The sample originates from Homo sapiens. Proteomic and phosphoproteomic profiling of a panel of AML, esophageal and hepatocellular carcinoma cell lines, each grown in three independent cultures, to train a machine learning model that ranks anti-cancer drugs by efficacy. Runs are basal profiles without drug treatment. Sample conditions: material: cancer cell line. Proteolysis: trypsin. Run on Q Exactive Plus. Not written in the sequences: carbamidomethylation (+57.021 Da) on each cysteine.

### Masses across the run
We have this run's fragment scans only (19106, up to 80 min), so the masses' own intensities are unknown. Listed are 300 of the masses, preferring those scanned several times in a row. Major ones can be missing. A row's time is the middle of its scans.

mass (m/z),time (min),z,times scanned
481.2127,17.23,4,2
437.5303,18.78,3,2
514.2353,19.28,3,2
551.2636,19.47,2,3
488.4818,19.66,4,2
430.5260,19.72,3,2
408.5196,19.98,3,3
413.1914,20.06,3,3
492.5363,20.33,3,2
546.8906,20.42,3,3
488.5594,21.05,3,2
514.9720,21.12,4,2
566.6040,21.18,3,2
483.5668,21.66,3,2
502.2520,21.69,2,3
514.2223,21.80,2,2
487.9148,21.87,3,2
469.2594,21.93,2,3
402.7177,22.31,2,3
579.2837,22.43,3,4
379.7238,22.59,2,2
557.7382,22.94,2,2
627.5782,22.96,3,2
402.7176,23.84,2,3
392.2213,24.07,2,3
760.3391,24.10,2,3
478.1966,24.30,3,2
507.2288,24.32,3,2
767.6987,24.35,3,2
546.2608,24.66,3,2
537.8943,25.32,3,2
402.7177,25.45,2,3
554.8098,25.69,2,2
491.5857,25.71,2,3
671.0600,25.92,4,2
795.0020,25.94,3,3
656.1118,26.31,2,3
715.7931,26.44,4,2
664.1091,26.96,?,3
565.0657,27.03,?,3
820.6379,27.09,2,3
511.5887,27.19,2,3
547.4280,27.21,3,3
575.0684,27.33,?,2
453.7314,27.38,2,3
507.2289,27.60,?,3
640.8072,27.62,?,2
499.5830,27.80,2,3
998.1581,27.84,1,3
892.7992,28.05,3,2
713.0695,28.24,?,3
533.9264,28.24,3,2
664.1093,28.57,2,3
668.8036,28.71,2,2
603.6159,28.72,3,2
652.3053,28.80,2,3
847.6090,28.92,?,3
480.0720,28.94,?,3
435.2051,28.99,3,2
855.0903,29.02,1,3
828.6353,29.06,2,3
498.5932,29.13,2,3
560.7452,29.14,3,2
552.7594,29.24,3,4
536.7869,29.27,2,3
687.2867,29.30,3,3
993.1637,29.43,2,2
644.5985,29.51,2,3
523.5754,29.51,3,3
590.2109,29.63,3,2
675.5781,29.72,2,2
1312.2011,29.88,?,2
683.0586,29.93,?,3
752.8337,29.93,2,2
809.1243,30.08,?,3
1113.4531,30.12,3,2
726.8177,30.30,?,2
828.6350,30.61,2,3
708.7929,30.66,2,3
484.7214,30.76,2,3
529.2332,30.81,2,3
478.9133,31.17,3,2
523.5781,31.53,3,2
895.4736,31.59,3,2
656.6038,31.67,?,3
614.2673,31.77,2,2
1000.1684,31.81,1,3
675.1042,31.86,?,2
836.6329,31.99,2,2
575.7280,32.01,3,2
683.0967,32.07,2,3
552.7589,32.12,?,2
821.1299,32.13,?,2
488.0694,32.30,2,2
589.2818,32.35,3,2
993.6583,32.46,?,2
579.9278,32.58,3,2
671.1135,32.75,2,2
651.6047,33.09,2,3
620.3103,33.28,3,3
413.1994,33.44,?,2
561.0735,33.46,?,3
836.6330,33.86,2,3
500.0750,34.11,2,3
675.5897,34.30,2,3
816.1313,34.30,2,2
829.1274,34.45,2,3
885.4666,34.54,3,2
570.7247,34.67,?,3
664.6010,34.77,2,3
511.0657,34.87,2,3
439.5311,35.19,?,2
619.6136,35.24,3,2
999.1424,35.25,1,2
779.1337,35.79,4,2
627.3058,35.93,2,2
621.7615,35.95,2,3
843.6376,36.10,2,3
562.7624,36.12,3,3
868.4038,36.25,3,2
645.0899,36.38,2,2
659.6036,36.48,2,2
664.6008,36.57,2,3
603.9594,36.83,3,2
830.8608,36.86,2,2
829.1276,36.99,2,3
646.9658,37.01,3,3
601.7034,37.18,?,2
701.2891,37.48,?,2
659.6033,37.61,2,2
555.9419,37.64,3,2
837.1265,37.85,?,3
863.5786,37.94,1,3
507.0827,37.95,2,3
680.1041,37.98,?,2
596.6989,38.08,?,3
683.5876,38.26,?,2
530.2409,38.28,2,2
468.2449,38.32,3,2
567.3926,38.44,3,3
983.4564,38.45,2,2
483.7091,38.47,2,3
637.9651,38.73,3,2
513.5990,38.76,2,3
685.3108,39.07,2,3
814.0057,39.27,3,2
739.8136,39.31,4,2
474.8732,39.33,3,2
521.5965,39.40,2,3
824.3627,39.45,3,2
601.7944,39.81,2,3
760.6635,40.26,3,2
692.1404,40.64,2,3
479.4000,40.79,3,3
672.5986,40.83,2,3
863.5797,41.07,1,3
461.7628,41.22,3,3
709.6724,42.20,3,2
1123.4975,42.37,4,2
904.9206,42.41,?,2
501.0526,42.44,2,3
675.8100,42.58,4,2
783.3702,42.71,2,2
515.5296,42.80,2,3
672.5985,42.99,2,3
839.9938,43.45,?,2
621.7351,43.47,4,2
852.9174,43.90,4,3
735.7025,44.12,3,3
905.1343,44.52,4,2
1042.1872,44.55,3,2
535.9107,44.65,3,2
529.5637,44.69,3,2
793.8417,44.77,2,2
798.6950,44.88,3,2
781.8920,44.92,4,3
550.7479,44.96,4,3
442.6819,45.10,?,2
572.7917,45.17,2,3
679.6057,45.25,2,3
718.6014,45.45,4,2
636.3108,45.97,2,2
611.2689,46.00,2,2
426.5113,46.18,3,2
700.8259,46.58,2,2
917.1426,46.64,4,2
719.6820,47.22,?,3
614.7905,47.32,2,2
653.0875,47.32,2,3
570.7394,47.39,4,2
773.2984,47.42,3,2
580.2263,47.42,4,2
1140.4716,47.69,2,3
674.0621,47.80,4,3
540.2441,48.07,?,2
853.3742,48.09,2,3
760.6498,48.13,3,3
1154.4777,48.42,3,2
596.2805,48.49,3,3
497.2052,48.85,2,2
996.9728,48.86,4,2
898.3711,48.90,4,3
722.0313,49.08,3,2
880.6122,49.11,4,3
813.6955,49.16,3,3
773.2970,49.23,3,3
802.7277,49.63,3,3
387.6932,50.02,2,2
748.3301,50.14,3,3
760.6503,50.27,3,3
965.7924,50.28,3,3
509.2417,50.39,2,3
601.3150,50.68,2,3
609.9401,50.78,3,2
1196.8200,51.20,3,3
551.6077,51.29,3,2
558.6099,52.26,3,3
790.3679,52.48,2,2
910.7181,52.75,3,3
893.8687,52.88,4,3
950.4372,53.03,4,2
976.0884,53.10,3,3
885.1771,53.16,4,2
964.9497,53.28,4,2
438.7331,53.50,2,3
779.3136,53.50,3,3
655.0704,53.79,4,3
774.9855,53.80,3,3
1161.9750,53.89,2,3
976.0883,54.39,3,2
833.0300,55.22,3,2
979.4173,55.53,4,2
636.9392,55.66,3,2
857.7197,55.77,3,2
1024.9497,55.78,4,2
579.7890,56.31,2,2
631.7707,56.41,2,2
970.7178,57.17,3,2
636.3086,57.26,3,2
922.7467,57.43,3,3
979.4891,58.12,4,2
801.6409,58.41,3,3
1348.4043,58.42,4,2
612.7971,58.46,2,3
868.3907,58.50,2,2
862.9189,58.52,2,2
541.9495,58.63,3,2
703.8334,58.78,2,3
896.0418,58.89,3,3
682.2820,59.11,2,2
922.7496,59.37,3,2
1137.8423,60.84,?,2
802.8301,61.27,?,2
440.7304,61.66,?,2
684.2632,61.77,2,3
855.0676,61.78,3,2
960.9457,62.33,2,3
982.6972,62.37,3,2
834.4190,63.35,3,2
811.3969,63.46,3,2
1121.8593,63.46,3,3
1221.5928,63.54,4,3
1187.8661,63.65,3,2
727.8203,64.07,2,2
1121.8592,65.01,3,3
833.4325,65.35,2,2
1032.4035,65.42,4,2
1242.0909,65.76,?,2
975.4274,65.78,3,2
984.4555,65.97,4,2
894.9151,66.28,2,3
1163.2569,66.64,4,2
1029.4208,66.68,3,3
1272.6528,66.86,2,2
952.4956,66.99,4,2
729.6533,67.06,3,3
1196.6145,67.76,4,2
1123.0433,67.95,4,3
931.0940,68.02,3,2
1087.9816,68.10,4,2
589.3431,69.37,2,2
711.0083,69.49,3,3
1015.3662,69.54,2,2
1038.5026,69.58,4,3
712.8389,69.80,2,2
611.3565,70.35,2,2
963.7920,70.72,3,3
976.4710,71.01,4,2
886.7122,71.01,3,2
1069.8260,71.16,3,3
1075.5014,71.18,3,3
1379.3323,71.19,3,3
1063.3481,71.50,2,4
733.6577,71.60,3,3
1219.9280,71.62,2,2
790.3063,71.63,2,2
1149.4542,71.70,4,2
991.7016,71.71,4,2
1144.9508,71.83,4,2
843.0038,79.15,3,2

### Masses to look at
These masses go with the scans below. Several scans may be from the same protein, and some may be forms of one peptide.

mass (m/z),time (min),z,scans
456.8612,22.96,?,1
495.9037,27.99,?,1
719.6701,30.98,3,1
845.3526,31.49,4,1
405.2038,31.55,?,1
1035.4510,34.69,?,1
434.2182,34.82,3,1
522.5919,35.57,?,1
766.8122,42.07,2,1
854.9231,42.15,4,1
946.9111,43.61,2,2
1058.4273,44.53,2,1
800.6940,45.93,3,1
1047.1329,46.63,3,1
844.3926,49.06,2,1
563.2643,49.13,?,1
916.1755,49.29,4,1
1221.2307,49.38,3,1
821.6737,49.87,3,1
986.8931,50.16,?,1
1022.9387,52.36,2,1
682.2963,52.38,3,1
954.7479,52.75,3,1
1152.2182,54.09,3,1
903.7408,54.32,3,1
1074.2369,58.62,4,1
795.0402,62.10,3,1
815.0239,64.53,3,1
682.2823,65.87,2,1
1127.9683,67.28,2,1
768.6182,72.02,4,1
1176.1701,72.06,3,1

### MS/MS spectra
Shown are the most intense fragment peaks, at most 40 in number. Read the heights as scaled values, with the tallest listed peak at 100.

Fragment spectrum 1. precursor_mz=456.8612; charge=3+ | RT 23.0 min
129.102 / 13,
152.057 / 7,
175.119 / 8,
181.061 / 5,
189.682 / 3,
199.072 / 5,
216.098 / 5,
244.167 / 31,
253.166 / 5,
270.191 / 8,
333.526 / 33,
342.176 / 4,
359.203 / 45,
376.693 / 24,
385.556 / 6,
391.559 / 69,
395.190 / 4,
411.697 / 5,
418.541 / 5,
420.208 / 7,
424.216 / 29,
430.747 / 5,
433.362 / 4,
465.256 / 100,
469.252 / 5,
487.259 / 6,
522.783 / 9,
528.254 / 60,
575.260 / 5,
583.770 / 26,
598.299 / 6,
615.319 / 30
Identified fragments:
- y1 +R, 175.12
- y3 +PS, 359.20
- y4 +Q, 487.26
- y5 +Q, 615.32
- y6^2 +H, 376.69
- y7^2 +S, 420.21
- b2 +SQ, 216.10
- y3-17, 342.18
- y4-18, 469.25
- y5-17, 598.30
- y7-17^2, 411.70
- y9-98^2, 528.25
- b2-17, 199.07
Sequence: SQS(ph)FSHQQPSR
ID confidence: 90%
Not ruled out: SQSFS(ph)HQQPSR, probability 5%
These differ only in where the modification sits.

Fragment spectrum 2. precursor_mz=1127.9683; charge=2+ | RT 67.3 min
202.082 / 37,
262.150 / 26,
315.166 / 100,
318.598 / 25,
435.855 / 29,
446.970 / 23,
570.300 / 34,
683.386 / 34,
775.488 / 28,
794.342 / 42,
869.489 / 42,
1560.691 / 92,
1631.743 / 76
Identified fragments:
- y2 +SR, 262.15
- b2 +NS, 202.08
- b3 +L, 315.17
Sequence: NSLLAGGDDDTMS(ph)VISGIS(ph)SR
ID confidence: 15%
Not ruled out: NSLLAGGDDDTMSVIS(ph)GIS(ph)SR, probability 10%; NSLLAGGDDDTMS(ph)VIS(ph)GISSR, probability 10%; NSLLAGGDDDT(ph)MSVISGIS(ph)SR, probability 10%
These differ only in where the modification sits.

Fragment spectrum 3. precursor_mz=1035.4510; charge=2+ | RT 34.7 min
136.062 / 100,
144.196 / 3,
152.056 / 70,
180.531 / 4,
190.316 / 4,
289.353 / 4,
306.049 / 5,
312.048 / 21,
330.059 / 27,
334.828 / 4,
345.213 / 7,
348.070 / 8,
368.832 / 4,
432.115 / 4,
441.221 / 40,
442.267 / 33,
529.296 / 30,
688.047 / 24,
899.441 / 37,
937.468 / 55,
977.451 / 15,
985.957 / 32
Identified fragments:
- y3 +PTK, 345.21
- y4 +P, 442.27
- y5 +S, 529.30
- y9, 899.44
- b4-98, 441.22
Sequence: RSS(ph)QPS(ph)PTAVPASDSPPTK
ID confidence: 35%
Not ruled out: RS(ph)SQPS(ph)PTAVPASDSPPTK, probability 30%; RSS(ph)QPSPT(ph)AVPASDSPPTK, probability 10%; RS(ph)SQPSPT(ph)AVPASDSPPTK, probability 10%
These differ only in where the modification sits.

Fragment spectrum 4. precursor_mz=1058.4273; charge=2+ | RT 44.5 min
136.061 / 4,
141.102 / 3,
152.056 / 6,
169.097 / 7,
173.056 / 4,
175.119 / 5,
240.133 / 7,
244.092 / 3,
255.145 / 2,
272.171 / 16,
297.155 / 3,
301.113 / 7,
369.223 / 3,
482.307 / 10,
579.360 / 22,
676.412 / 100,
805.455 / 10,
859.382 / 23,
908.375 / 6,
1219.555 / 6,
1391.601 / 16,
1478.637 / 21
Identified fragments:
- y1 +R, 175.12
- y2 +P, 272.17
- y4 +PL, 482.31
- y5 +P, 579.36
- y6 +P, 676.41
- y7 +E, 805.46
- y17^2, 908.38
- b2 +GD, 173.06
- b3 +Q, 301.11
- y2-17, 255.15
- y11-98, 1219.56
- y13-98, 1391.60
- y14-98, 1478.64
- y17-98^2, 859.38
- internal PA-28, 141.10
- internal PA, 169.10
- internal PAA, 240.13
- internal DQ, 244.09
- internal QPA, 297.16
Sequence: GDQPAASGDS(ph)DDDEPPPLPR
ID confidence: 99%

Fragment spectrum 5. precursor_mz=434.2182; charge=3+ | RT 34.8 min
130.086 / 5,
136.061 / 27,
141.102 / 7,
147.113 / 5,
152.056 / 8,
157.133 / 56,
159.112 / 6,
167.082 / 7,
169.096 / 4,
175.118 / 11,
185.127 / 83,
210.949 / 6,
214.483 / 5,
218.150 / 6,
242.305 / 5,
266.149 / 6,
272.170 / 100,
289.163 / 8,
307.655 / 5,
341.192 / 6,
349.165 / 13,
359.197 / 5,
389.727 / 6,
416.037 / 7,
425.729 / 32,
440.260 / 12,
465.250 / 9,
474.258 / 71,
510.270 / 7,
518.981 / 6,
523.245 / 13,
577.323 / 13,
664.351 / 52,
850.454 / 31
Identified fragments:
- y1 +R, 175.12
- y2 +P, 272.17
- y9^2, 523.25
- y9^3, 349.17
- b2 +LA, 185.13
- y3-98, 341.19
- y4-98, 440.26
- y5-98, 577.32
- y5-98^2, 289.16
- y6-98, 664.35
- y8-98, 850.45
- y8-98^2, 425.73
- y9-98^2, 474.26
- a2, 157.13
- internal AP-28, 141.10
- internal AP, 169.10
Sequence: LAAPSVSHVS(ph)PR
ID confidence: 99%

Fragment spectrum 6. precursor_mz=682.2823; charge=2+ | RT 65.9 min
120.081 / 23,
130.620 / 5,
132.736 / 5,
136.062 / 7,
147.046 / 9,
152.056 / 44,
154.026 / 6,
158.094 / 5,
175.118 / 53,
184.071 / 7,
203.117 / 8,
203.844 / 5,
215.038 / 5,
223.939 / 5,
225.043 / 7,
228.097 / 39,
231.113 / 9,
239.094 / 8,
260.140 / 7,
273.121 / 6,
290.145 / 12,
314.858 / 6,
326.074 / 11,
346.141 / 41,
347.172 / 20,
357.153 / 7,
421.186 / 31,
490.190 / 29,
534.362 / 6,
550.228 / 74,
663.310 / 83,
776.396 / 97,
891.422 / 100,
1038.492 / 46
Identified fragments:
- y1 +R, 175.12
- y2 +D, 290.15
- y3 +M, 421.19
- y4 +E, 550.23
- y5 +L, 663.31
- y6 +L, 776.40
- y7 +D, 891.42
- y8 +F, 1038.49
- b3 +S(ph)GT, 326.07
- y1-17, 158.09
- y2-17, 273.12
- b3-98, 228.10
- b5-98, 490.19
- imm. F, 120.08
Sequence: S(ph)GTFDLLEMDR
ID confidence: 75%
Not ruled out: SGT(ph)FDLLEMDR, probability 25%
These differ only in where the modification sits.

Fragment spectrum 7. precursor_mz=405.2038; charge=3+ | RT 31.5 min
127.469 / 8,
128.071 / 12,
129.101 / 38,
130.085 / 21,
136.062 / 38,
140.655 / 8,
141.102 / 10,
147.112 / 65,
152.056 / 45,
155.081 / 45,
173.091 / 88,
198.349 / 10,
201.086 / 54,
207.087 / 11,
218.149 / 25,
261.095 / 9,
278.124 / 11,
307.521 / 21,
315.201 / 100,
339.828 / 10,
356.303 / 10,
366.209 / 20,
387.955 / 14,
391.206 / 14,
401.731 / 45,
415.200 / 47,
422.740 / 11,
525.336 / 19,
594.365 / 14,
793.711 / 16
Identified fragments:
- y1 +K, 147.11
- y2 +A, 218.15
- y3 +P, 315.20
- y5 +PL, 525.34
- y7^2 +HS(ph), 415.20
- b2 +AE, 201.09
- y1-18, 129.10
- y1-17, 130.09
- y6-98, 594.37
- y7-98^2, 366.21
- y8-98^2, 401.73
- a2, 173.09
Sequence: AELAHS(ph)PLPAK
ID confidence: 99%

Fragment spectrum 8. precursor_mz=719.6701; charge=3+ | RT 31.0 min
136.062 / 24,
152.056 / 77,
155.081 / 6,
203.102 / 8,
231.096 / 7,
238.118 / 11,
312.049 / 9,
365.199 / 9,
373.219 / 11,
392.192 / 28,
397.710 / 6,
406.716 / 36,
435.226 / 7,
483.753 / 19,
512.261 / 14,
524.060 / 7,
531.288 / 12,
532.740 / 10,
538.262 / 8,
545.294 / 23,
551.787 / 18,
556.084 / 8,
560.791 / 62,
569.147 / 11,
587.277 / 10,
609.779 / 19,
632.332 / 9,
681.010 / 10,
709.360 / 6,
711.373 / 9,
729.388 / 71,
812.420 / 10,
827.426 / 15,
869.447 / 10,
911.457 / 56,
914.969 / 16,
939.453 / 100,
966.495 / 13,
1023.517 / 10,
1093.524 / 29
Identified fragments:
- y3 +PTR, 373.22
- y5 +GT, 531.29
- y6 +T, 632.33
- y7 +P, 729.39
- y7^2, 365.20
- y10^2 +PGT(ph), 532.74
- y12^2 +PG, 609.78
- b2 +TE, 231.10
- b5 +EAR, 587.28
- b9, 939.45
- b11 +PG, 1093.52
- y7-18, 711.37
- y8-98, 812.42
- y8-98^2, 406.72
- y9-98, 869.45
- y9-98^2, 435.23
- y10-98, 966.50
- y10-98^2, 483.75
- y11-98, 1023.52
- y11-98^2, 512.26
- y12-98^2, 560.79
- y19-98^2, 914.97
- b11-18^2, 538.26
- a2, 203.10
- a9, 911.46
- internal PG, 155.08
Sequence: TEEARPSPAPGPGT(ph)PTGTPTR
ID confidence: 99%

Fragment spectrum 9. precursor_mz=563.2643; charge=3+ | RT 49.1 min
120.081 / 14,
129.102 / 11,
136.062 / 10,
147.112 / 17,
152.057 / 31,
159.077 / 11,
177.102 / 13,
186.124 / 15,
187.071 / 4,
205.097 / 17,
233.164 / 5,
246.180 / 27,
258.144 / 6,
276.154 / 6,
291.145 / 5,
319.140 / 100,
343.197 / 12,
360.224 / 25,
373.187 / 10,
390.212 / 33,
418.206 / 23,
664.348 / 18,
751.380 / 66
Identified fragments:
- y1 +K, 147.11
- y2 +E, 276.15
- y6, 664.35
- y7 +S, 751.38
- b2 +DA, 187.07
- y1-18, 129.10
- y2-18, 258.14
- a2, 159.08
Sequence: DANVS(ph)GTLVSSSTLEK
ID confidence: 55%
Not ruled out: DANVSGT(ph)LVSSSTLEK, probability 35%
These differ only in where the modification sits.

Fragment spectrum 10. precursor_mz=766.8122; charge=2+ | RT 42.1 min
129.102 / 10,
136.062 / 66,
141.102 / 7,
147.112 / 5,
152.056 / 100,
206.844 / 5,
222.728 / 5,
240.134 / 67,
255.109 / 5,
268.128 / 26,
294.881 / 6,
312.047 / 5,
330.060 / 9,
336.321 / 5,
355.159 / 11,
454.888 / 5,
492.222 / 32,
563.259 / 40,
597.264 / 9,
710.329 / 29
Identified fragments:
- y1 +K, 147.11
- y5, 492.22
- y6 +A, 563.26
- y7 +F, 710.33
- y1-18, 129.10
- b3-98, 268.13
- b4-98, 355.16
- b6-98, 597.26
Sequence: (ac)-GS(ph)VSNQQFAGGCAK
ID confidence: 60%
Not ruled out: (ac)-GSVS(ph)NQQFAGGCAK, probability 40%
These differ only in where the modification sits.

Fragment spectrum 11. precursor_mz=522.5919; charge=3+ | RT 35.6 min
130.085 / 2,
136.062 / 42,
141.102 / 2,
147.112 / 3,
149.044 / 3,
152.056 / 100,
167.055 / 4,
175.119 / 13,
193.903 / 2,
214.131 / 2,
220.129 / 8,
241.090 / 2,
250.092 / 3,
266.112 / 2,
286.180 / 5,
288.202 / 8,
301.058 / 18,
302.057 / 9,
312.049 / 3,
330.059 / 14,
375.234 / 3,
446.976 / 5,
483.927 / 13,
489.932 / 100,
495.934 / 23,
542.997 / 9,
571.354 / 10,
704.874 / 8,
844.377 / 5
Identified fragments:
- y1 +R, 175.12
- y2 +L, 288.20
- y3 +S, 375.23
- y5 +PV, 571.35
- y5^2, 286.18
- b2 +RG, 214.13
- b4-98^2, 220.13
- parent-98^3, 489.93
Sequence: RGS(ph)RPEMTPVSLR
ID confidence: 65%
Not ruled out: RGSRPEMT(ph)PVSLR, probability 35%
These differ only in where the modification sits.

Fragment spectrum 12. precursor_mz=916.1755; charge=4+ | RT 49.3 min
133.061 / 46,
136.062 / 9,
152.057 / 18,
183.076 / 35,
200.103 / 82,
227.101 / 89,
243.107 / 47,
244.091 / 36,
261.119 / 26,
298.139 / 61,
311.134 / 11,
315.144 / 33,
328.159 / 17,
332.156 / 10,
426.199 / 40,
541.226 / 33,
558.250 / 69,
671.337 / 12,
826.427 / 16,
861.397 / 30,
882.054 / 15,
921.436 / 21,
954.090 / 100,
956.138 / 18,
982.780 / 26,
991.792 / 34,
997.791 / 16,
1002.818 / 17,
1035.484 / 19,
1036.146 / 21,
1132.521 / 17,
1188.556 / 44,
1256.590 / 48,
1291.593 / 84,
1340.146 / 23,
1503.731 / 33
Identified fragments:
- y1 +N, 133.06
- y2 +Q, 261.12
- y3 +A, 332.16
- y5 +PE, 558.25
- y6 +L, 671.34
- b2 +AQ, 200.10
- b3 +Q, 328.16
- b21^2, 1188.56
- b26^3, 997.79
- b27^3 +L, 1035.48
- y2-18, 243.11
- y2-17, 244.09
- y5-17, 541.23
- b2-17, 183.08
- b3-17, 311.13
- b23-98^2, 1291.59
- b27-98^2, 1503.73
- internal PE, 227.10
- internal PEA, 298.14
- internal PEAQ, 426.20
Sequence: AQQGPSAQGKPTYFREEEEEIHS(ph)PTLLPEAQN
ID confidence: 75%
Not ruled out: AQQGPS(ph)AQGKPTYFREEEEEIHSPTLLPEAQN, probability 10%
These differ only in where the modification sits.

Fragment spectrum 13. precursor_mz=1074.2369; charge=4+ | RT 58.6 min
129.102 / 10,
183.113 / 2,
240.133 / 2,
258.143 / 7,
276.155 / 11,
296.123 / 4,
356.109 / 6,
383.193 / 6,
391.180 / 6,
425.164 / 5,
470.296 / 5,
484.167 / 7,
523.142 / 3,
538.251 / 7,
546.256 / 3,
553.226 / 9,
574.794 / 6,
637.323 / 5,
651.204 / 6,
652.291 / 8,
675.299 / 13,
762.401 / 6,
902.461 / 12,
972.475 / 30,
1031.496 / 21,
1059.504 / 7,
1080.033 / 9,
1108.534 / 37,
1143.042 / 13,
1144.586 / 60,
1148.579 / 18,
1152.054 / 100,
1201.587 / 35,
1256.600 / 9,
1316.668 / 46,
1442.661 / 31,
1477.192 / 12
Identified fragments:
- y2 +EK, 276.16
- y3 +D, 391.18
- y4 +F, 538.25
- y5 +V, 637.32
- y10, 1148.58
- y10^2, 574.79
- y12 +PA, 1316.67
- y18^2, 972.48
- y20^2 +SQ, 1080.03
- y21^2 +G, 1108.53
- y22^2 +S, 1152.05
- y23^2 +V, 1201.59
- y1-18, 129.10
- y2-18, 258.14
- y22-18^2, 1143.04
- y24-18^2, 1256.60
- b2-98, 183.11
- b4-98, 383.19
- b5-98, 546.26
- b6-98, 675.30
- b8-98, 902.46
- b9-98, 1031.50
- b10-98, 1144.59
- internal KVEL, 470.30
- internal PS(ph)EE, 523.14
- internal PS(ph)EEQ, 651.20
Sequence: LS(ph)AEYEKVELPS(ph)EEQVSGSQGPSEEKPAPLATEVFDEK
ID confidence: 85%

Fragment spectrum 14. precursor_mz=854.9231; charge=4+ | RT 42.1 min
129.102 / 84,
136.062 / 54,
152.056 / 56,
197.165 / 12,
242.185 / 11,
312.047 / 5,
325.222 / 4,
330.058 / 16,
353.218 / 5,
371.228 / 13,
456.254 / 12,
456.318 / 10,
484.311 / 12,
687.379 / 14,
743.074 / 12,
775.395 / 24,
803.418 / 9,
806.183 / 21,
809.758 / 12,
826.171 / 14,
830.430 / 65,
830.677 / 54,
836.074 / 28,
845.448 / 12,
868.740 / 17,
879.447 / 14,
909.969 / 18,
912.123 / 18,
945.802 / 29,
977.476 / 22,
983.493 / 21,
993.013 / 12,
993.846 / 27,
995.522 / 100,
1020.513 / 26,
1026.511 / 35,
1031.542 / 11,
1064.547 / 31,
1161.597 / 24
Identified fragments:
- y4, 456.25
- y9, 995.52
- y23^3, 868.74
- b2 +KI, 242.19
- b3 +E, 371.23
- b4 +I, 484.31
- y10-98, 1064.55
- y11-98, 1161.60
- b3-18, 353.22
- a4, 456.32
- parent-98^4, 830.43
- parent-98^4 13C, 830.68
Sequence: KIEITVEPSQRPGTAINRS(ph)PS(ph)PISNQPSPR
ID confidence: 40%
Not ruled out: KIEITVEPS(ph)QRPGTAINRSPS(ph)PISNQPSPR, probability 20%; KIEIT(ph)VEPSQRPGTAINRSPS(ph)PISNQPSPR, probability 15%; KIEITVEPSQRPGT(ph)AINRSPS(ph)PISNQPSPR, probability 5%
These differ only in where the modification sits.

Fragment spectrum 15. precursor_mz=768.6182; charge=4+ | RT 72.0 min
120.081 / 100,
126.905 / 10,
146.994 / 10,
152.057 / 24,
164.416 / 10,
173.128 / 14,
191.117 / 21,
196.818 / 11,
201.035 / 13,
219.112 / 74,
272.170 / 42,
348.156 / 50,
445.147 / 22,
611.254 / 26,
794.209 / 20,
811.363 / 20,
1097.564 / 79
Identified fragments:
- y2 +PR, 272.17
- y5 +ATS(ph), 611.25
- y7 +SL, 811.36
- b2 +FA, 219.11
- b3 +E, 348.16
- a2, 191.12
- imm. F, 120.08
Sequence: FAELPEFRPEEVLPS(ph)PTLQSLATS(ph)PR
ID confidence: 50%
Not ruled out: FAELPEFRPEEVLPSPT(ph)LQSLATS(ph)PR, probability 5%
These differ only in where the modification sits.

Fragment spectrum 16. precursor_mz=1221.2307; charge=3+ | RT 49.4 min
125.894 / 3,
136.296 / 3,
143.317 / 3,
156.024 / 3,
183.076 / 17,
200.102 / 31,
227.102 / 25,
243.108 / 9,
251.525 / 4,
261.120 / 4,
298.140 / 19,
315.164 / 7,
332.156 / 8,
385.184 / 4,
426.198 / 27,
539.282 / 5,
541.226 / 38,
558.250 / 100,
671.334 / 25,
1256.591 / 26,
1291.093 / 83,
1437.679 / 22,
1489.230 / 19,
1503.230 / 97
Identified fragments:
- y2 +QN, 261.12
- y3 +A, 332.16
- y5 +PE, 558.25
- y6 +L, 671.33
- b2 +AQ, 200.10
- b4 +QG, 385.18
- y2-18, 243.11
- y5-17, 541.23
- b2-17, 183.08
- internal PEA, 298.14
- internal PEAQ, 426.20
Sequence: AQQGPSAQGKPTYFREEEEEIHS(ph)PTLLPEAQN
ID confidence: 45%

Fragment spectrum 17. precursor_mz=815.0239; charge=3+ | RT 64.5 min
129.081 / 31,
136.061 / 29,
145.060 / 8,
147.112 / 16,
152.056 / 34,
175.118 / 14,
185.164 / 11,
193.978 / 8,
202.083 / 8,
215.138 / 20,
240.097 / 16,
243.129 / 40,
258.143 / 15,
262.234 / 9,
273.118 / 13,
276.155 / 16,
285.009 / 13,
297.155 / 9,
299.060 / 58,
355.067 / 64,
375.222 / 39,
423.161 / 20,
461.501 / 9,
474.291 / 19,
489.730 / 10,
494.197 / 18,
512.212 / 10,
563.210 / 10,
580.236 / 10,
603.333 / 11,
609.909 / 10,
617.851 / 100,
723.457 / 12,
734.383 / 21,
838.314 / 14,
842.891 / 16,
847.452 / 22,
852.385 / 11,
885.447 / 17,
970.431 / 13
Identified fragments:
- y1 +K, 147.11
- y2 +E, 276.16
- y3 +V, 375.22
- y4 +V, 474.29
- y5 +E, 603.33
- y6 +M, 734.38
- y7 +L, 847.45
- y2-18, 258.14
- y15-17^2, 852.39
- b2-18, 240.10
- b5-98, 512.21
Sequence: EQNS(ph)ALPTSSQDEELMEVVEK
ID confidence: 30%
Not ruled out: EQNSALPTSS(ph)QDEELMEVVEK, probability 25%; EQNSALPTS(ph)SQDEELMEVVEK, probability 20%; EQNSALPT(ph)SSQDEELMEVVEK, probability 15%
These differ only in where the modification sits.

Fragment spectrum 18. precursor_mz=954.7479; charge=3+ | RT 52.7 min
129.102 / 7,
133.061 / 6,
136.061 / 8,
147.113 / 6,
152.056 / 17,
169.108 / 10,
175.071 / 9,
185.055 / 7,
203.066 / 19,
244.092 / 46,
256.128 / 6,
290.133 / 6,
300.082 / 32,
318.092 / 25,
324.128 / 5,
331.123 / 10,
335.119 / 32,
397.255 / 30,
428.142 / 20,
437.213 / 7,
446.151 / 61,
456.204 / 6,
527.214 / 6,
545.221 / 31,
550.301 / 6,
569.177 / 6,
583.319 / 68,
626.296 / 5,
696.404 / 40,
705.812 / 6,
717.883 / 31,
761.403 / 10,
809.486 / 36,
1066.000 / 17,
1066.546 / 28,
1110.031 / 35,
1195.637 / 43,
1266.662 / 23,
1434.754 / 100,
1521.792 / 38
Identified fragments:
- y1 +K, 147.11
- y3 +HI, 397.26
- y5 +GE, 583.32
- y6 +L, 696.40
- y7 +L, 809.49
- y10 +EEQ, 1195.64
- y11 +A, 1266.66
- y13 +PA, 1434.75
- y13^2, 717.88
- y14 +S, 1521.79
- y14^2, 761.40
- b2 +DS, 203.07
- b3 +D, 318.09
- b4 +Q, 446.15
- b5 +V, 545.22
- y1-18, 129.10
- b2-18, 185.06
- b3-18, 300.08
- b4-18, 428.14
- b5-18, 527.21
- a2, 175.07
- internal DQ, 244.09
- internal SPA, 256.13
- internal GEH, 324.13
- internal SDQ, 331.12
- internal LGEH, 437.21
Sequence: DSDQVAQS(ph)DGEESPAAEEQLLGEHIK
ID confidence: 85%
Not ruled out: DSDQVAQSDGEES(ph)PAAEEQLLGEHIK, probability 15%
These differ only in where the modification sits.

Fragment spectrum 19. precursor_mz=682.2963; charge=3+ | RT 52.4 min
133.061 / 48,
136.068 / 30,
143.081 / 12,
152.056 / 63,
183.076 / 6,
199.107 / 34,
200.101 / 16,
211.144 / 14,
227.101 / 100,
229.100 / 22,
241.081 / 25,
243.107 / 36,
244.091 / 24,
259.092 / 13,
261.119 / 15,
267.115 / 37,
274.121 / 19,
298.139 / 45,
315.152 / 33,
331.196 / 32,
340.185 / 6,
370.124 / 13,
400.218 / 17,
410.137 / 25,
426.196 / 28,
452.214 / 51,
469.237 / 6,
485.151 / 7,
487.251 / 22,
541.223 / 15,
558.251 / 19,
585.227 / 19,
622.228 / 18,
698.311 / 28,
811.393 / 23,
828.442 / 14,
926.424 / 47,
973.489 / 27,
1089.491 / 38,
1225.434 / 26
Identified fragments:
- y1 +N, 133.06
- y2 +Q, 261.12
- y5 +PEA, 558.25
- b2 +EE, 259.09
- y2-18, 243.11
- y2-17, 244.09
- y5-17, 541.22
- b2-18, 241.08
- b3-18, 370.12
- b10-18^2, 622.23
Sequence: EEEEEIHS(ph)PTLLPEAQN
ID confidence: 80%
Not ruled out: EEEEEIHSPT(ph)LLPEAQN, probability 5%
These differ only in where the modification sits.

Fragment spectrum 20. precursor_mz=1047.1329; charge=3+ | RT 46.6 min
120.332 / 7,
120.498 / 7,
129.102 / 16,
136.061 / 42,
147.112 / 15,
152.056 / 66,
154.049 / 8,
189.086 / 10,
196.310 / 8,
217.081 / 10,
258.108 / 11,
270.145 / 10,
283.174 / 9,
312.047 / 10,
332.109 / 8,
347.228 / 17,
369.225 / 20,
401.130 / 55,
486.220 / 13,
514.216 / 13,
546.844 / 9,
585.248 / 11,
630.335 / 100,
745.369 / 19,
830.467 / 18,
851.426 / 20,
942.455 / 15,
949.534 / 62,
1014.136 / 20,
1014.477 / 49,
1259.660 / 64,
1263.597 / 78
Identified fragments:
- y1 +K, 147.11
- y3 +SI, 347.23
- y11, 1259.66
- y11^2, 630.34
- y15^2, 851.43
- b2 +SE, 217.08
- b3 +D, 332.11
- y1-18, 129.10
- b4-98, 401.13
- b5-98, 514.22
- b6-98, 585.25
- a2, 189.09
- parent-98^3, 1014.14
- internal PGK, 283.17
- parent-98^3 13C, 1014.48
Sequence: SEDS(ph)IAGSGVEHSTPDTEPGKEESWVSIK selected as M+1
ID confidence: 35%
Not ruled out: SEDSIAGS(ph)GVEHSTPDTEPGKEESWVSIK selected as M+1, probability 20%; SEDSIAGSGVEHST(ph)PDTEPGKEESWVSIK selected as M+1, probability 20%; SEDSIAGSGVEHS(ph)TPDTEPGKEESWVSIK selected as M+1, probability 10%
These differ only in where the modification sits.

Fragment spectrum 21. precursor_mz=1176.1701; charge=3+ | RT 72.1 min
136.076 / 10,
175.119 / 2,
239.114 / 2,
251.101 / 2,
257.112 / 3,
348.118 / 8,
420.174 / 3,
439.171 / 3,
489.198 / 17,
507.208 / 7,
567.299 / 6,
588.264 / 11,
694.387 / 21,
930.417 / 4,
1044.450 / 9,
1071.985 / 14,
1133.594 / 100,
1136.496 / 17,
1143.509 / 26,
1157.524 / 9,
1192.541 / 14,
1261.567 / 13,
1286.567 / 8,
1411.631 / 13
Identified fragments:
- y1 +R, 175.12
- y6, 694.39
- y10, 1133.59
- y10^2, 567.30
- y16^2, 930.42
- b2 +(ac)-VD, 257.11
- b3 +Y, 420.17
- b4 +S, 507.21
- b9, 1157.52
- b10 +E, 1286.57
- y19-98^2, 1071.99
- y20-98^2, 1136.50
- y22-98^2, 1261.57
- b4-18, 489.20
- b5-18, 588.26
- parent-98^3, 1143.51
- internal TH, 239.11
- internal YS, 251.10
- internal WDH, 439.17
- imm. Y, 136.08
Sequence: (ac)-VDYSVWDHIEVS(ph)DDEDETHPNIDTASLFR
ID confidence: 85%

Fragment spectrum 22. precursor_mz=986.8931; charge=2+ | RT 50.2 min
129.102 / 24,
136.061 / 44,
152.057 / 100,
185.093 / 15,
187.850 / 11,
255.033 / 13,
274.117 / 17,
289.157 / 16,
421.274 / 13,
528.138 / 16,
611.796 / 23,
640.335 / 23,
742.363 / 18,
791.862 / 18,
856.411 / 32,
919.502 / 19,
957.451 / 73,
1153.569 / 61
Identified fragments:
- y6, 640.34
- y8 +SE, 856.41
- y9 +T, 957.45
- y11 +PV, 1153.57
- y1-18, 129.10
- y12-98^2, 611.80
Sequence: SAES(ph)PTS(ph)PVTSETGSTFK
ID confidence: 70%
Not ruled out: S(ph)AESPTS(ph)PVTSETGSTFK, probability 5%; S(ph)AES(ph)PTSPVTSETGSTFK, probability 5%
These differ only in where the modification sits.

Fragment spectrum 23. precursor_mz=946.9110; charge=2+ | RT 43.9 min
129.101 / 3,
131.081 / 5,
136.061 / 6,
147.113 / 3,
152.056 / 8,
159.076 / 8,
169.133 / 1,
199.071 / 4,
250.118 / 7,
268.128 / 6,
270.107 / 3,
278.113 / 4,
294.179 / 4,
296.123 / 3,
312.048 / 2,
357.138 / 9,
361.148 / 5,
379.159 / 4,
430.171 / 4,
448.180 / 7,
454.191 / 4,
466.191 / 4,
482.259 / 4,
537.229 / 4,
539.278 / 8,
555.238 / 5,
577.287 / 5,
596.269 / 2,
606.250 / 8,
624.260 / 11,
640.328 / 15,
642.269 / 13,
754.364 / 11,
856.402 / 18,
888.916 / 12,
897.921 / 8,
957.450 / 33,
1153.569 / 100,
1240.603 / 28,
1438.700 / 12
Identified fragments:
- y1 +K, 147.11
- y2 +F, 294.18
- y4 +ST, 482.26
- y5 +G, 539.28
- y6 +T, 640.33
- y8 +SE, 856.40
- y9 +T, 957.45
- y11 +PV, 1153.57
- y11^2, 577.29
- y12 +S, 1240.60
- y14 +PT, 1438.70
- b2 +SA, 159.08
- y1-18, 129.10
- y15-98^2, 754.36
- b3-18, 270.11
- b4-98, 357.14
- b5-98, 454.19
- b6-98, 555.24
- b7-98, 642.27
- a2, 131.08
- parent-98^2, 897.92
Sequence: SAES(ph)PTSPVTSETGSTFK
ID confidence: 99%

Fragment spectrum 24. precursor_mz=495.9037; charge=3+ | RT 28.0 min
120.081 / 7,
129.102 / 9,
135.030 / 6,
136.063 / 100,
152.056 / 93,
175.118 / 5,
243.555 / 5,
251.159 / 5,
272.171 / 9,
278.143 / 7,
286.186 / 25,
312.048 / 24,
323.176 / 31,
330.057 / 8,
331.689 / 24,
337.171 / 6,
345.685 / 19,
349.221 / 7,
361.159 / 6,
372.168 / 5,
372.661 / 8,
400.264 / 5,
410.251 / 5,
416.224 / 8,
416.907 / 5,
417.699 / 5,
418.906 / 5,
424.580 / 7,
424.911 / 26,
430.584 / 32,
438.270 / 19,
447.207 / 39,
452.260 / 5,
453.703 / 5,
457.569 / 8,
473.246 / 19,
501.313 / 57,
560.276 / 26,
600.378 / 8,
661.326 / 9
Identified fragments:
- y1 +R, 175.12
- y2 +P, 272.17
- y3 +K, 400.26
- y4 +T, 501.31
- y4^2, 251.16
- y5 +V, 600.38
- y6^2 +P, 349.22
Sequence: QRGS(ph)LS(ph)PVTKPR
ID confidence: 90%

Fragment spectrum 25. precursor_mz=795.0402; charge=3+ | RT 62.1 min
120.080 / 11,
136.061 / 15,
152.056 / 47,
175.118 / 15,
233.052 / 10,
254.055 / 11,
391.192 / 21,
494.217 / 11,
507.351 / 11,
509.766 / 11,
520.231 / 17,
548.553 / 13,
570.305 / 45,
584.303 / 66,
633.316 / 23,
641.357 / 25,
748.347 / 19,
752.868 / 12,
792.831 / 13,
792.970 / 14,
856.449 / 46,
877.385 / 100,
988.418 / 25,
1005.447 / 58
Identified fragments:
- y1 +R, 175.12
- y3 +SE, 391.19
- y4 +E, 520.23
- y5 +L, 633.32
- y6 +D, 748.35
- y7 +E, 877.39
- y8 +Q, 1005.45
- b5, 641.36
- b7 +SQ, 856.45
- y8-17, 988.42
- y8-18^2, 494.22
- b10-98^2, 584.30
Sequence: IRELESQIS(ph)ELQEDLESER
ID confidence: 98%

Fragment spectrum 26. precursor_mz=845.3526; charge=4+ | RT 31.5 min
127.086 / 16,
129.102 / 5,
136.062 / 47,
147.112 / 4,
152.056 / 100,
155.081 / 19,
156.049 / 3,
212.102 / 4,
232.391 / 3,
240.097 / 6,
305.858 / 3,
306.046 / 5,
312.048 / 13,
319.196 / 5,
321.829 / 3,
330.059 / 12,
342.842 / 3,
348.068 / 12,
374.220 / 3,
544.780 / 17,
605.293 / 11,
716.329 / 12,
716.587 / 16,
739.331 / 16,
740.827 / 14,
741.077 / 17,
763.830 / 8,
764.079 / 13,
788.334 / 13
Identified fragments:
- y1 +K, 147.11
- y3 +TA, 319.20
- y7^2, 374.22
- y10^2 +PED, 544.78
- y1-18, 129.10
- b2-98, 155.08
- b3-98, 212.10
Sequence: AT(ph)GPPSQNSNIGTGRGSEGDCS(ph)PEDKNSVTAK
ID confidence: 15%
Not ruled out: ATGPPS(ph)QNSNIGTGRGSEGDCS(ph)PEDKNSVTAK, probability 5%; ATGPPSQNS(ph)NIGTGRGSEGDCS(ph)PEDKNSVTAK, probability 5%; ATGPPSQNSNIGTGRGS(ph)EGDCS(ph)PEDKNSVTAK, probability 5%
These differ only in where the modification sits.

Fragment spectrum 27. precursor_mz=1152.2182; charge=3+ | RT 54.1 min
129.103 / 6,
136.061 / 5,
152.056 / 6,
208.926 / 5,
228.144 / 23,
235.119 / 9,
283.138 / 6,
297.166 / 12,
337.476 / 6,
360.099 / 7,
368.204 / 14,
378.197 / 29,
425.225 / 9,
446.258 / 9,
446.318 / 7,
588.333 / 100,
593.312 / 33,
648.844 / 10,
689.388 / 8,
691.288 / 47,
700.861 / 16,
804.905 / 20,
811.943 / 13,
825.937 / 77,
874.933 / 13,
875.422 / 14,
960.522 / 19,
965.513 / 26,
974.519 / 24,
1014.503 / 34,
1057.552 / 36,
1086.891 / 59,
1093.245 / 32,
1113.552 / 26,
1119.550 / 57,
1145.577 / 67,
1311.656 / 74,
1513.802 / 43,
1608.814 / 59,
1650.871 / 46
Identified fragments:
- y4, 378.20
- y6 +PL, 588.33
- y7 +T, 689.39
- y12, 1145.58
- b2 +RA, 228.14
- b7, 691.29
- b18^2, 874.93
- y1-18, 129.10
- y14-98, 1311.66
- y17-98, 1608.81
- y17-98^2, 804.91
- b3-98, 297.17
- b4-98, 368.20
- b5-98, 425.23
- b7-98, 593.31
- b16-98^2, 700.86
- b17-98, 1513.80
- b18-98, 1650.87
- b18-98^2, 825.94
- b21-98^2, 974.52
- b21-18^2, 1014.50
- parent-98^3, 1119.55
- internal HP, 235.12
Sequence: RAS(ph)AGPAPGPVVTAEGLHPSLPS(ph)PTGNSTPLGSSK
ID confidence: 90%

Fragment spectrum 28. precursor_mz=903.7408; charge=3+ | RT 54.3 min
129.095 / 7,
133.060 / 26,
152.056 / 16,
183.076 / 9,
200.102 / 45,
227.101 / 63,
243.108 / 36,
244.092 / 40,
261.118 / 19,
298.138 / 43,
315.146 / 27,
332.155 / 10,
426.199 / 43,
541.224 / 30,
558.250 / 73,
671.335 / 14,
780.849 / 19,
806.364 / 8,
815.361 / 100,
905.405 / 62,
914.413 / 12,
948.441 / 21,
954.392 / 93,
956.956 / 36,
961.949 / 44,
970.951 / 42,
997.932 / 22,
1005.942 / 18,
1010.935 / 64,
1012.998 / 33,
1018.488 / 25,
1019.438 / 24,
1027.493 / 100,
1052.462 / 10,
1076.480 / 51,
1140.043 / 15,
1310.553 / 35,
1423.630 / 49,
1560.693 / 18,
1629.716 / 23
Identified fragments:
- y1 +N, 133.06
- y2 +Q, 261.12
- y3 +A, 332.16
- y5 +PE, 558.25
- y6 +L, 671.34
- b8, 1052.46
- b10 +EE, 1310.55
- b11 +I, 1423.63
- b12 +H, 1560.69
- b12^2, 780.85
- b17^2, 1076.48
- y2-18, 243.11
- y2-17, 244.09
- y5-17, 541.22
- b7-18, 905.41
- b13-98, 1629.72
- b13-98^2, 815.36
- b15-98^2, 914.41
- b15-18^2, 954.39
- b16-98^2, 970.95
- b16-18^2, 1010.94
- b17-98^2, 1027.49
- internal AQ, 200.10
- internal PE, 227.10
- internal PEA, 298.14
- internal PEAQ, 426.20
Sequence: PTYFREEEEEIHS(ph)PTLLPEAQN
ID confidence: 99%

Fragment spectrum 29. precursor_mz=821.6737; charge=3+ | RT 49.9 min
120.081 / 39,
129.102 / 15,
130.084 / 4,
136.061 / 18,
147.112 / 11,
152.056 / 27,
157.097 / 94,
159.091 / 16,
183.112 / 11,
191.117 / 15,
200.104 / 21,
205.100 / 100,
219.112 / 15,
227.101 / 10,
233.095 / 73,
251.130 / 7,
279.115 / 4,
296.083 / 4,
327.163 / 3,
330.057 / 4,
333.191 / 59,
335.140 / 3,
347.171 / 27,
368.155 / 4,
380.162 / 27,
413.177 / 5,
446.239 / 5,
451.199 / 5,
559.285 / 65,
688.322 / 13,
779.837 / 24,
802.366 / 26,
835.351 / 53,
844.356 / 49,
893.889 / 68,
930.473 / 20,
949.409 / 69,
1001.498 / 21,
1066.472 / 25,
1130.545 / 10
Identified fragments:
- y1 +K, 147.11
- y2 +W, 333.19
- y4 +PE, 559.29
- y5 +E, 688.32
- y6 +N, 802.37
- y7 +K, 930.47
- y8 +A, 1001.50
- y9 +E, 1130.55
- b2 +TM, 233.10
- b3 +F, 380.16
- b4 +A, 451.20
- y1-18, 129.10
- y1-17, 130.08
- y13-98^2, 779.84
- y14-98^2, 844.36
- y15-98^2, 893.89
- a2, 205.10
- internal FA-28, 191.12
- internal AQ, 200.10
- internal FA, 219.11
- internal EP, 227.10
- internal MF, 279.12
- internal FAQ, 347.17
- internal PEW, 413.18
- internal FAQV, 446.24
- imm. F, 120.08
- imm. W, 159.09
Sequence: TMFAQVES(ph)DDEEAKNEPEWK
ID confidence: 99%

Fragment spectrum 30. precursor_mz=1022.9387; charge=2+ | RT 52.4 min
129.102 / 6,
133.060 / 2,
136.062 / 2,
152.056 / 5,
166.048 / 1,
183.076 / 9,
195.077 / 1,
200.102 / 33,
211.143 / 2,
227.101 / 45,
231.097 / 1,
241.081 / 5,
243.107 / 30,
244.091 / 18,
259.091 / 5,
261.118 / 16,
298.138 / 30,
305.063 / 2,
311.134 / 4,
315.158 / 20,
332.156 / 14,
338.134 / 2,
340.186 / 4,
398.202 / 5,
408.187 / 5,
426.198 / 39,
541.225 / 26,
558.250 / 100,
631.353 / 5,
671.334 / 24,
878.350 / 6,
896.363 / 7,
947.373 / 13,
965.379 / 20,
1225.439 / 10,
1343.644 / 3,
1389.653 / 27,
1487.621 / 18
Compared with scan 28, the neutral mass is about 664.34 Da lighter. Recurring here: scan 28's y1, y2, y3, y5 and y6. Shifted by that mass: that scan's b12 to 896.36 (b7 here).
Identified fragments:
- y1 +N, 133.06
- y2 +Q, 261.12
- y3 +A, 332.16
- y5 +PE, 558.25
- y6 +L, 671.33
- b2 +EE, 259.09
- b7, 896.36
- b12, 1487.62
- y2-18, 243.11
- y2-17, 244.09
- y5-17, 541.23
- b2-18, 241.08
- b7-18, 878.35
- b8-98, 965.38
- b12-98, 1389.65
- a2, 231.10
- internal AQ, 200.10
- internal LP, 211.14
- internal PE, 227.10
- internal PEA, 298.14
- internal HS(ph), 305.06
- internal LPE, 340.19
- internal PEAQ, 426.20
Sequence: EEEEEIHS(ph)PTLLPEAQN
ID confidence: 90%
Not ruled out: EEEEEIHSPT(ph)LLPEAQN, probability 5%
These differ only in where the modification sits.

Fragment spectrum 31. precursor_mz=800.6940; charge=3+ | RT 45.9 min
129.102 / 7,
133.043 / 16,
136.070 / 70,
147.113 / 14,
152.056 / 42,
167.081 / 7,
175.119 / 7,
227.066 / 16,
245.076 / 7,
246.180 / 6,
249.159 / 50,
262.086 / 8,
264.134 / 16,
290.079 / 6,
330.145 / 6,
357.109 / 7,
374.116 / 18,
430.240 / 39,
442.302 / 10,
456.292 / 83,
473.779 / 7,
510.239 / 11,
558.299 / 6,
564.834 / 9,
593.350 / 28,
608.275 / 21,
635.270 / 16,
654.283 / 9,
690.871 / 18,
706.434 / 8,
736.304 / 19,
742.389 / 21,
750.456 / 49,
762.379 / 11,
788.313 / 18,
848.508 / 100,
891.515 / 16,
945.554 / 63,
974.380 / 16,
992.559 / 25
Identified fragments:
- y1 +R, 175.12
- y4 +PAI, 456.29
- y5 +H, 593.35
- y6 +L, 706.43
- y8 +GQ, 891.52
- y9 +T, 992.56
- y12^2 +PYQ, 690.87
- a2, 249.16
- imm. C(cam), 133.04
Sequence: YLCEGTES(ph)PYQTGQLHPAIR
ID confidence: 75%
Not ruled out: YLCEGT(ph)ESPYQTGQLHPAIR, probability 10%
These differ only in where the modification sits.

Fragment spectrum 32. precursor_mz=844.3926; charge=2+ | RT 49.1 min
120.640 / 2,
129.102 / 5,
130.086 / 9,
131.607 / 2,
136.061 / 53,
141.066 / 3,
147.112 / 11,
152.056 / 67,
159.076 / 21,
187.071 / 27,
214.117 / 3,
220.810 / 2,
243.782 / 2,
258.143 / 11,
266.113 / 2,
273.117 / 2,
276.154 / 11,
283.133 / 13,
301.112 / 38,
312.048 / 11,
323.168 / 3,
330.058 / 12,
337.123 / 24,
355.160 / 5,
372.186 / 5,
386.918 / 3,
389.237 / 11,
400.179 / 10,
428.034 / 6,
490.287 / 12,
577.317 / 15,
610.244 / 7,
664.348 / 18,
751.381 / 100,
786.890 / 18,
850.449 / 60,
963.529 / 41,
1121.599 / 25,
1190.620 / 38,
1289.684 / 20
Identified fragments:
- y1 +K, 147.11
- y2 +E, 276.15
- y3 +L, 389.24
- y4 +T, 490.29
- y5 +S, 577.32
- y6 +S, 664.35
- y7 +S, 751.38
- y8 +V, 850.45
- y9 +L, 963.53
- y11 +GT, 1121.60
- b2 +DA, 187.07
- b3 +N, 301.11
- b4 +V, 400.18
- y1-18, 129.10
- y1-17, 130.09
- y2-18, 258.14
- y12-98, 1190.62
- y13-98, 1289.68
- a2, 159.08
- a3, 273.12
- a4, 372.19
- internal NV, 214.12
Sequence: DANVS(ph)GTLVSSSTLEK
ID confidence: 99%

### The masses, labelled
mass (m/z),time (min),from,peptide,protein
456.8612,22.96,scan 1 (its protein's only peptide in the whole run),SQS(ph)FSHQQPSR (site uncertain),TRAPPC14 (rests on one peptide)
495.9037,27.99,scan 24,QRGS(ph)LS(ph)PVTKPR,GRIP1
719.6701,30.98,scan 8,TEEARPSPAPGPGT(ph)PTGTPTR,TBC1D10B
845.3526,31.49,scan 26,AT(ph)GPPSQNSNIGTGRGSEGDCS(ph)PEDKNSVTAK (only a guess),"GPATCH8, if the peptide is right"
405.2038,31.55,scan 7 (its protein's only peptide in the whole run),AELAHS(ph)PLPAK,MXRA8 (rests on one peptide)
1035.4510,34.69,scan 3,RSS(ph)QPS(ph)PTAVPASDSPPTK (site uncertain),MAP7D1
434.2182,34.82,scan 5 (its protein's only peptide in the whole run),LAAPSVSHVS(ph)PR,ATRIP (rests on one peptide)
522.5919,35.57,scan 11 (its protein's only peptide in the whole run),RGS(ph)RPEMTPVSLR (site uncertain),GAS2L1 (rests on one peptide)
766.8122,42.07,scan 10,(ac)-GS(ph)VSNQQFAGGCAK (site uncertain),LIN28A
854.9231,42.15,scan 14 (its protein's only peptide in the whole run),KIEITVEPSQRPGTAINRS(ph)PS(ph)PISNQPSPR (site uncertain),TAB3 (rests on one peptide)
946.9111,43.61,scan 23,SAES(ph)PTSPVTSETGSTFK,AKAP12
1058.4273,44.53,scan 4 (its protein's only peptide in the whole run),GDQPAASGDS(ph)DDDEPPPLPR,PGRMC1 (rests on one peptide)
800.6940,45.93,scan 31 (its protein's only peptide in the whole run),YLCEGTES(ph)PYQTGQLHPAIR (site uncertain),PTPRK (rests on one peptide)
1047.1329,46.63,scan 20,SEDS(ph)IAGSGVEHSTPDTEPGKEESWVSIK selected as M+1 (site uncertain),AKAP12
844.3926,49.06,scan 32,DANVS(ph)GTLVSSSTLEK,PAWR
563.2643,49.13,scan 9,DANVS(ph)GTLVSSSTLEK (site uncertain),PAWR
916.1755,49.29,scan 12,AQQGPSAQGKPTYFREEEEEIHS(ph)PTLLPEAQN (site uncertain),LIN28A
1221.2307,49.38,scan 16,AQQGPSAQGKPTYFREEEEEIHS(ph)PTLLPEAQN (only a guess),"LIN28A, if the peptide is right"
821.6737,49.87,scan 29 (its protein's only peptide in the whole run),TMFAQVES(ph)DDEEAKNEPEWK,WDR70 (rests on one peptide)
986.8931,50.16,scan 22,SAES(ph)PTS(ph)PVTSETGSTFK (site uncertain),AKAP12
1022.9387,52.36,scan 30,EEEEEIHS(ph)PTLLPEAQN (site uncertain),LIN28A
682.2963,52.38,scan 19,EEEEEIHS(ph)PTLLPEAQN (site uncertain),LIN28A
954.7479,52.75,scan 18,DSDQVAQS(ph)DGEESPAAEEQLLGEHIK (site uncertain),SEC31A
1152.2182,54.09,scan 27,RAS(ph)AGPAPGPVVTAEGLHPSLPS(ph)PTGNSTPLGSSK,TBC1D10B
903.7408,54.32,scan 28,PTYFREEEEEIHS(ph)PTLLPEAQN,LIN28A
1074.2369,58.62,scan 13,LS(ph)AEYEKVELPS(ph)EEQVSGSQGPSEEKPAPLATEVFDEK,AKAP12
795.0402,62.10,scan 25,IRELESQIS(ph)ELQEDLESER,MYH9
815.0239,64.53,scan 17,EQNS(ph)ALPTSSQDEELMEVVEK (site uncertain),SRRM2
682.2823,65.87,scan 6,S(ph)GTFDLLEMDR (site uncertain),PANK4
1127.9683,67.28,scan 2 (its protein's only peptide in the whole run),NSLLAGGDDDTMS(ph)VISGIS(ph)SR (only a guess),"STAG2, if the peptide is right (rests on one peptide)"
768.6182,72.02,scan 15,FAELPEFRPEEVLPS(ph)PTLQSLATS(ph)PR (only a guess),"CIC, if the peptide is right"
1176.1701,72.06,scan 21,(ac)-VDYSVWDHIEVS(ph)DDEDETHPNIDTASLFR,CDC37

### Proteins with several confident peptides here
- Scans 8 and 27: 2 peptides of TBC1 domain family member 10B (TBC1D10B, Q4KMP7). These scans cover residues 135-155 and 685-719 of its 808 residues.
- Scans 10, 12, 19, 28 and 30: 4 peptides of Protein lin-28 homolog A (LIN28A, Q9H9Z2). These scans cover residues 2-15 and 178-209 of its 209 residues. Scan 16 may belong here too.
- Scans 13, 20, 22 and 23: 3 peptides of A-kinase anchor protein 12 (AKAP12, Q02952). These scans cover residues 280-297, 370-407 and 780-808 of its 1782 residues.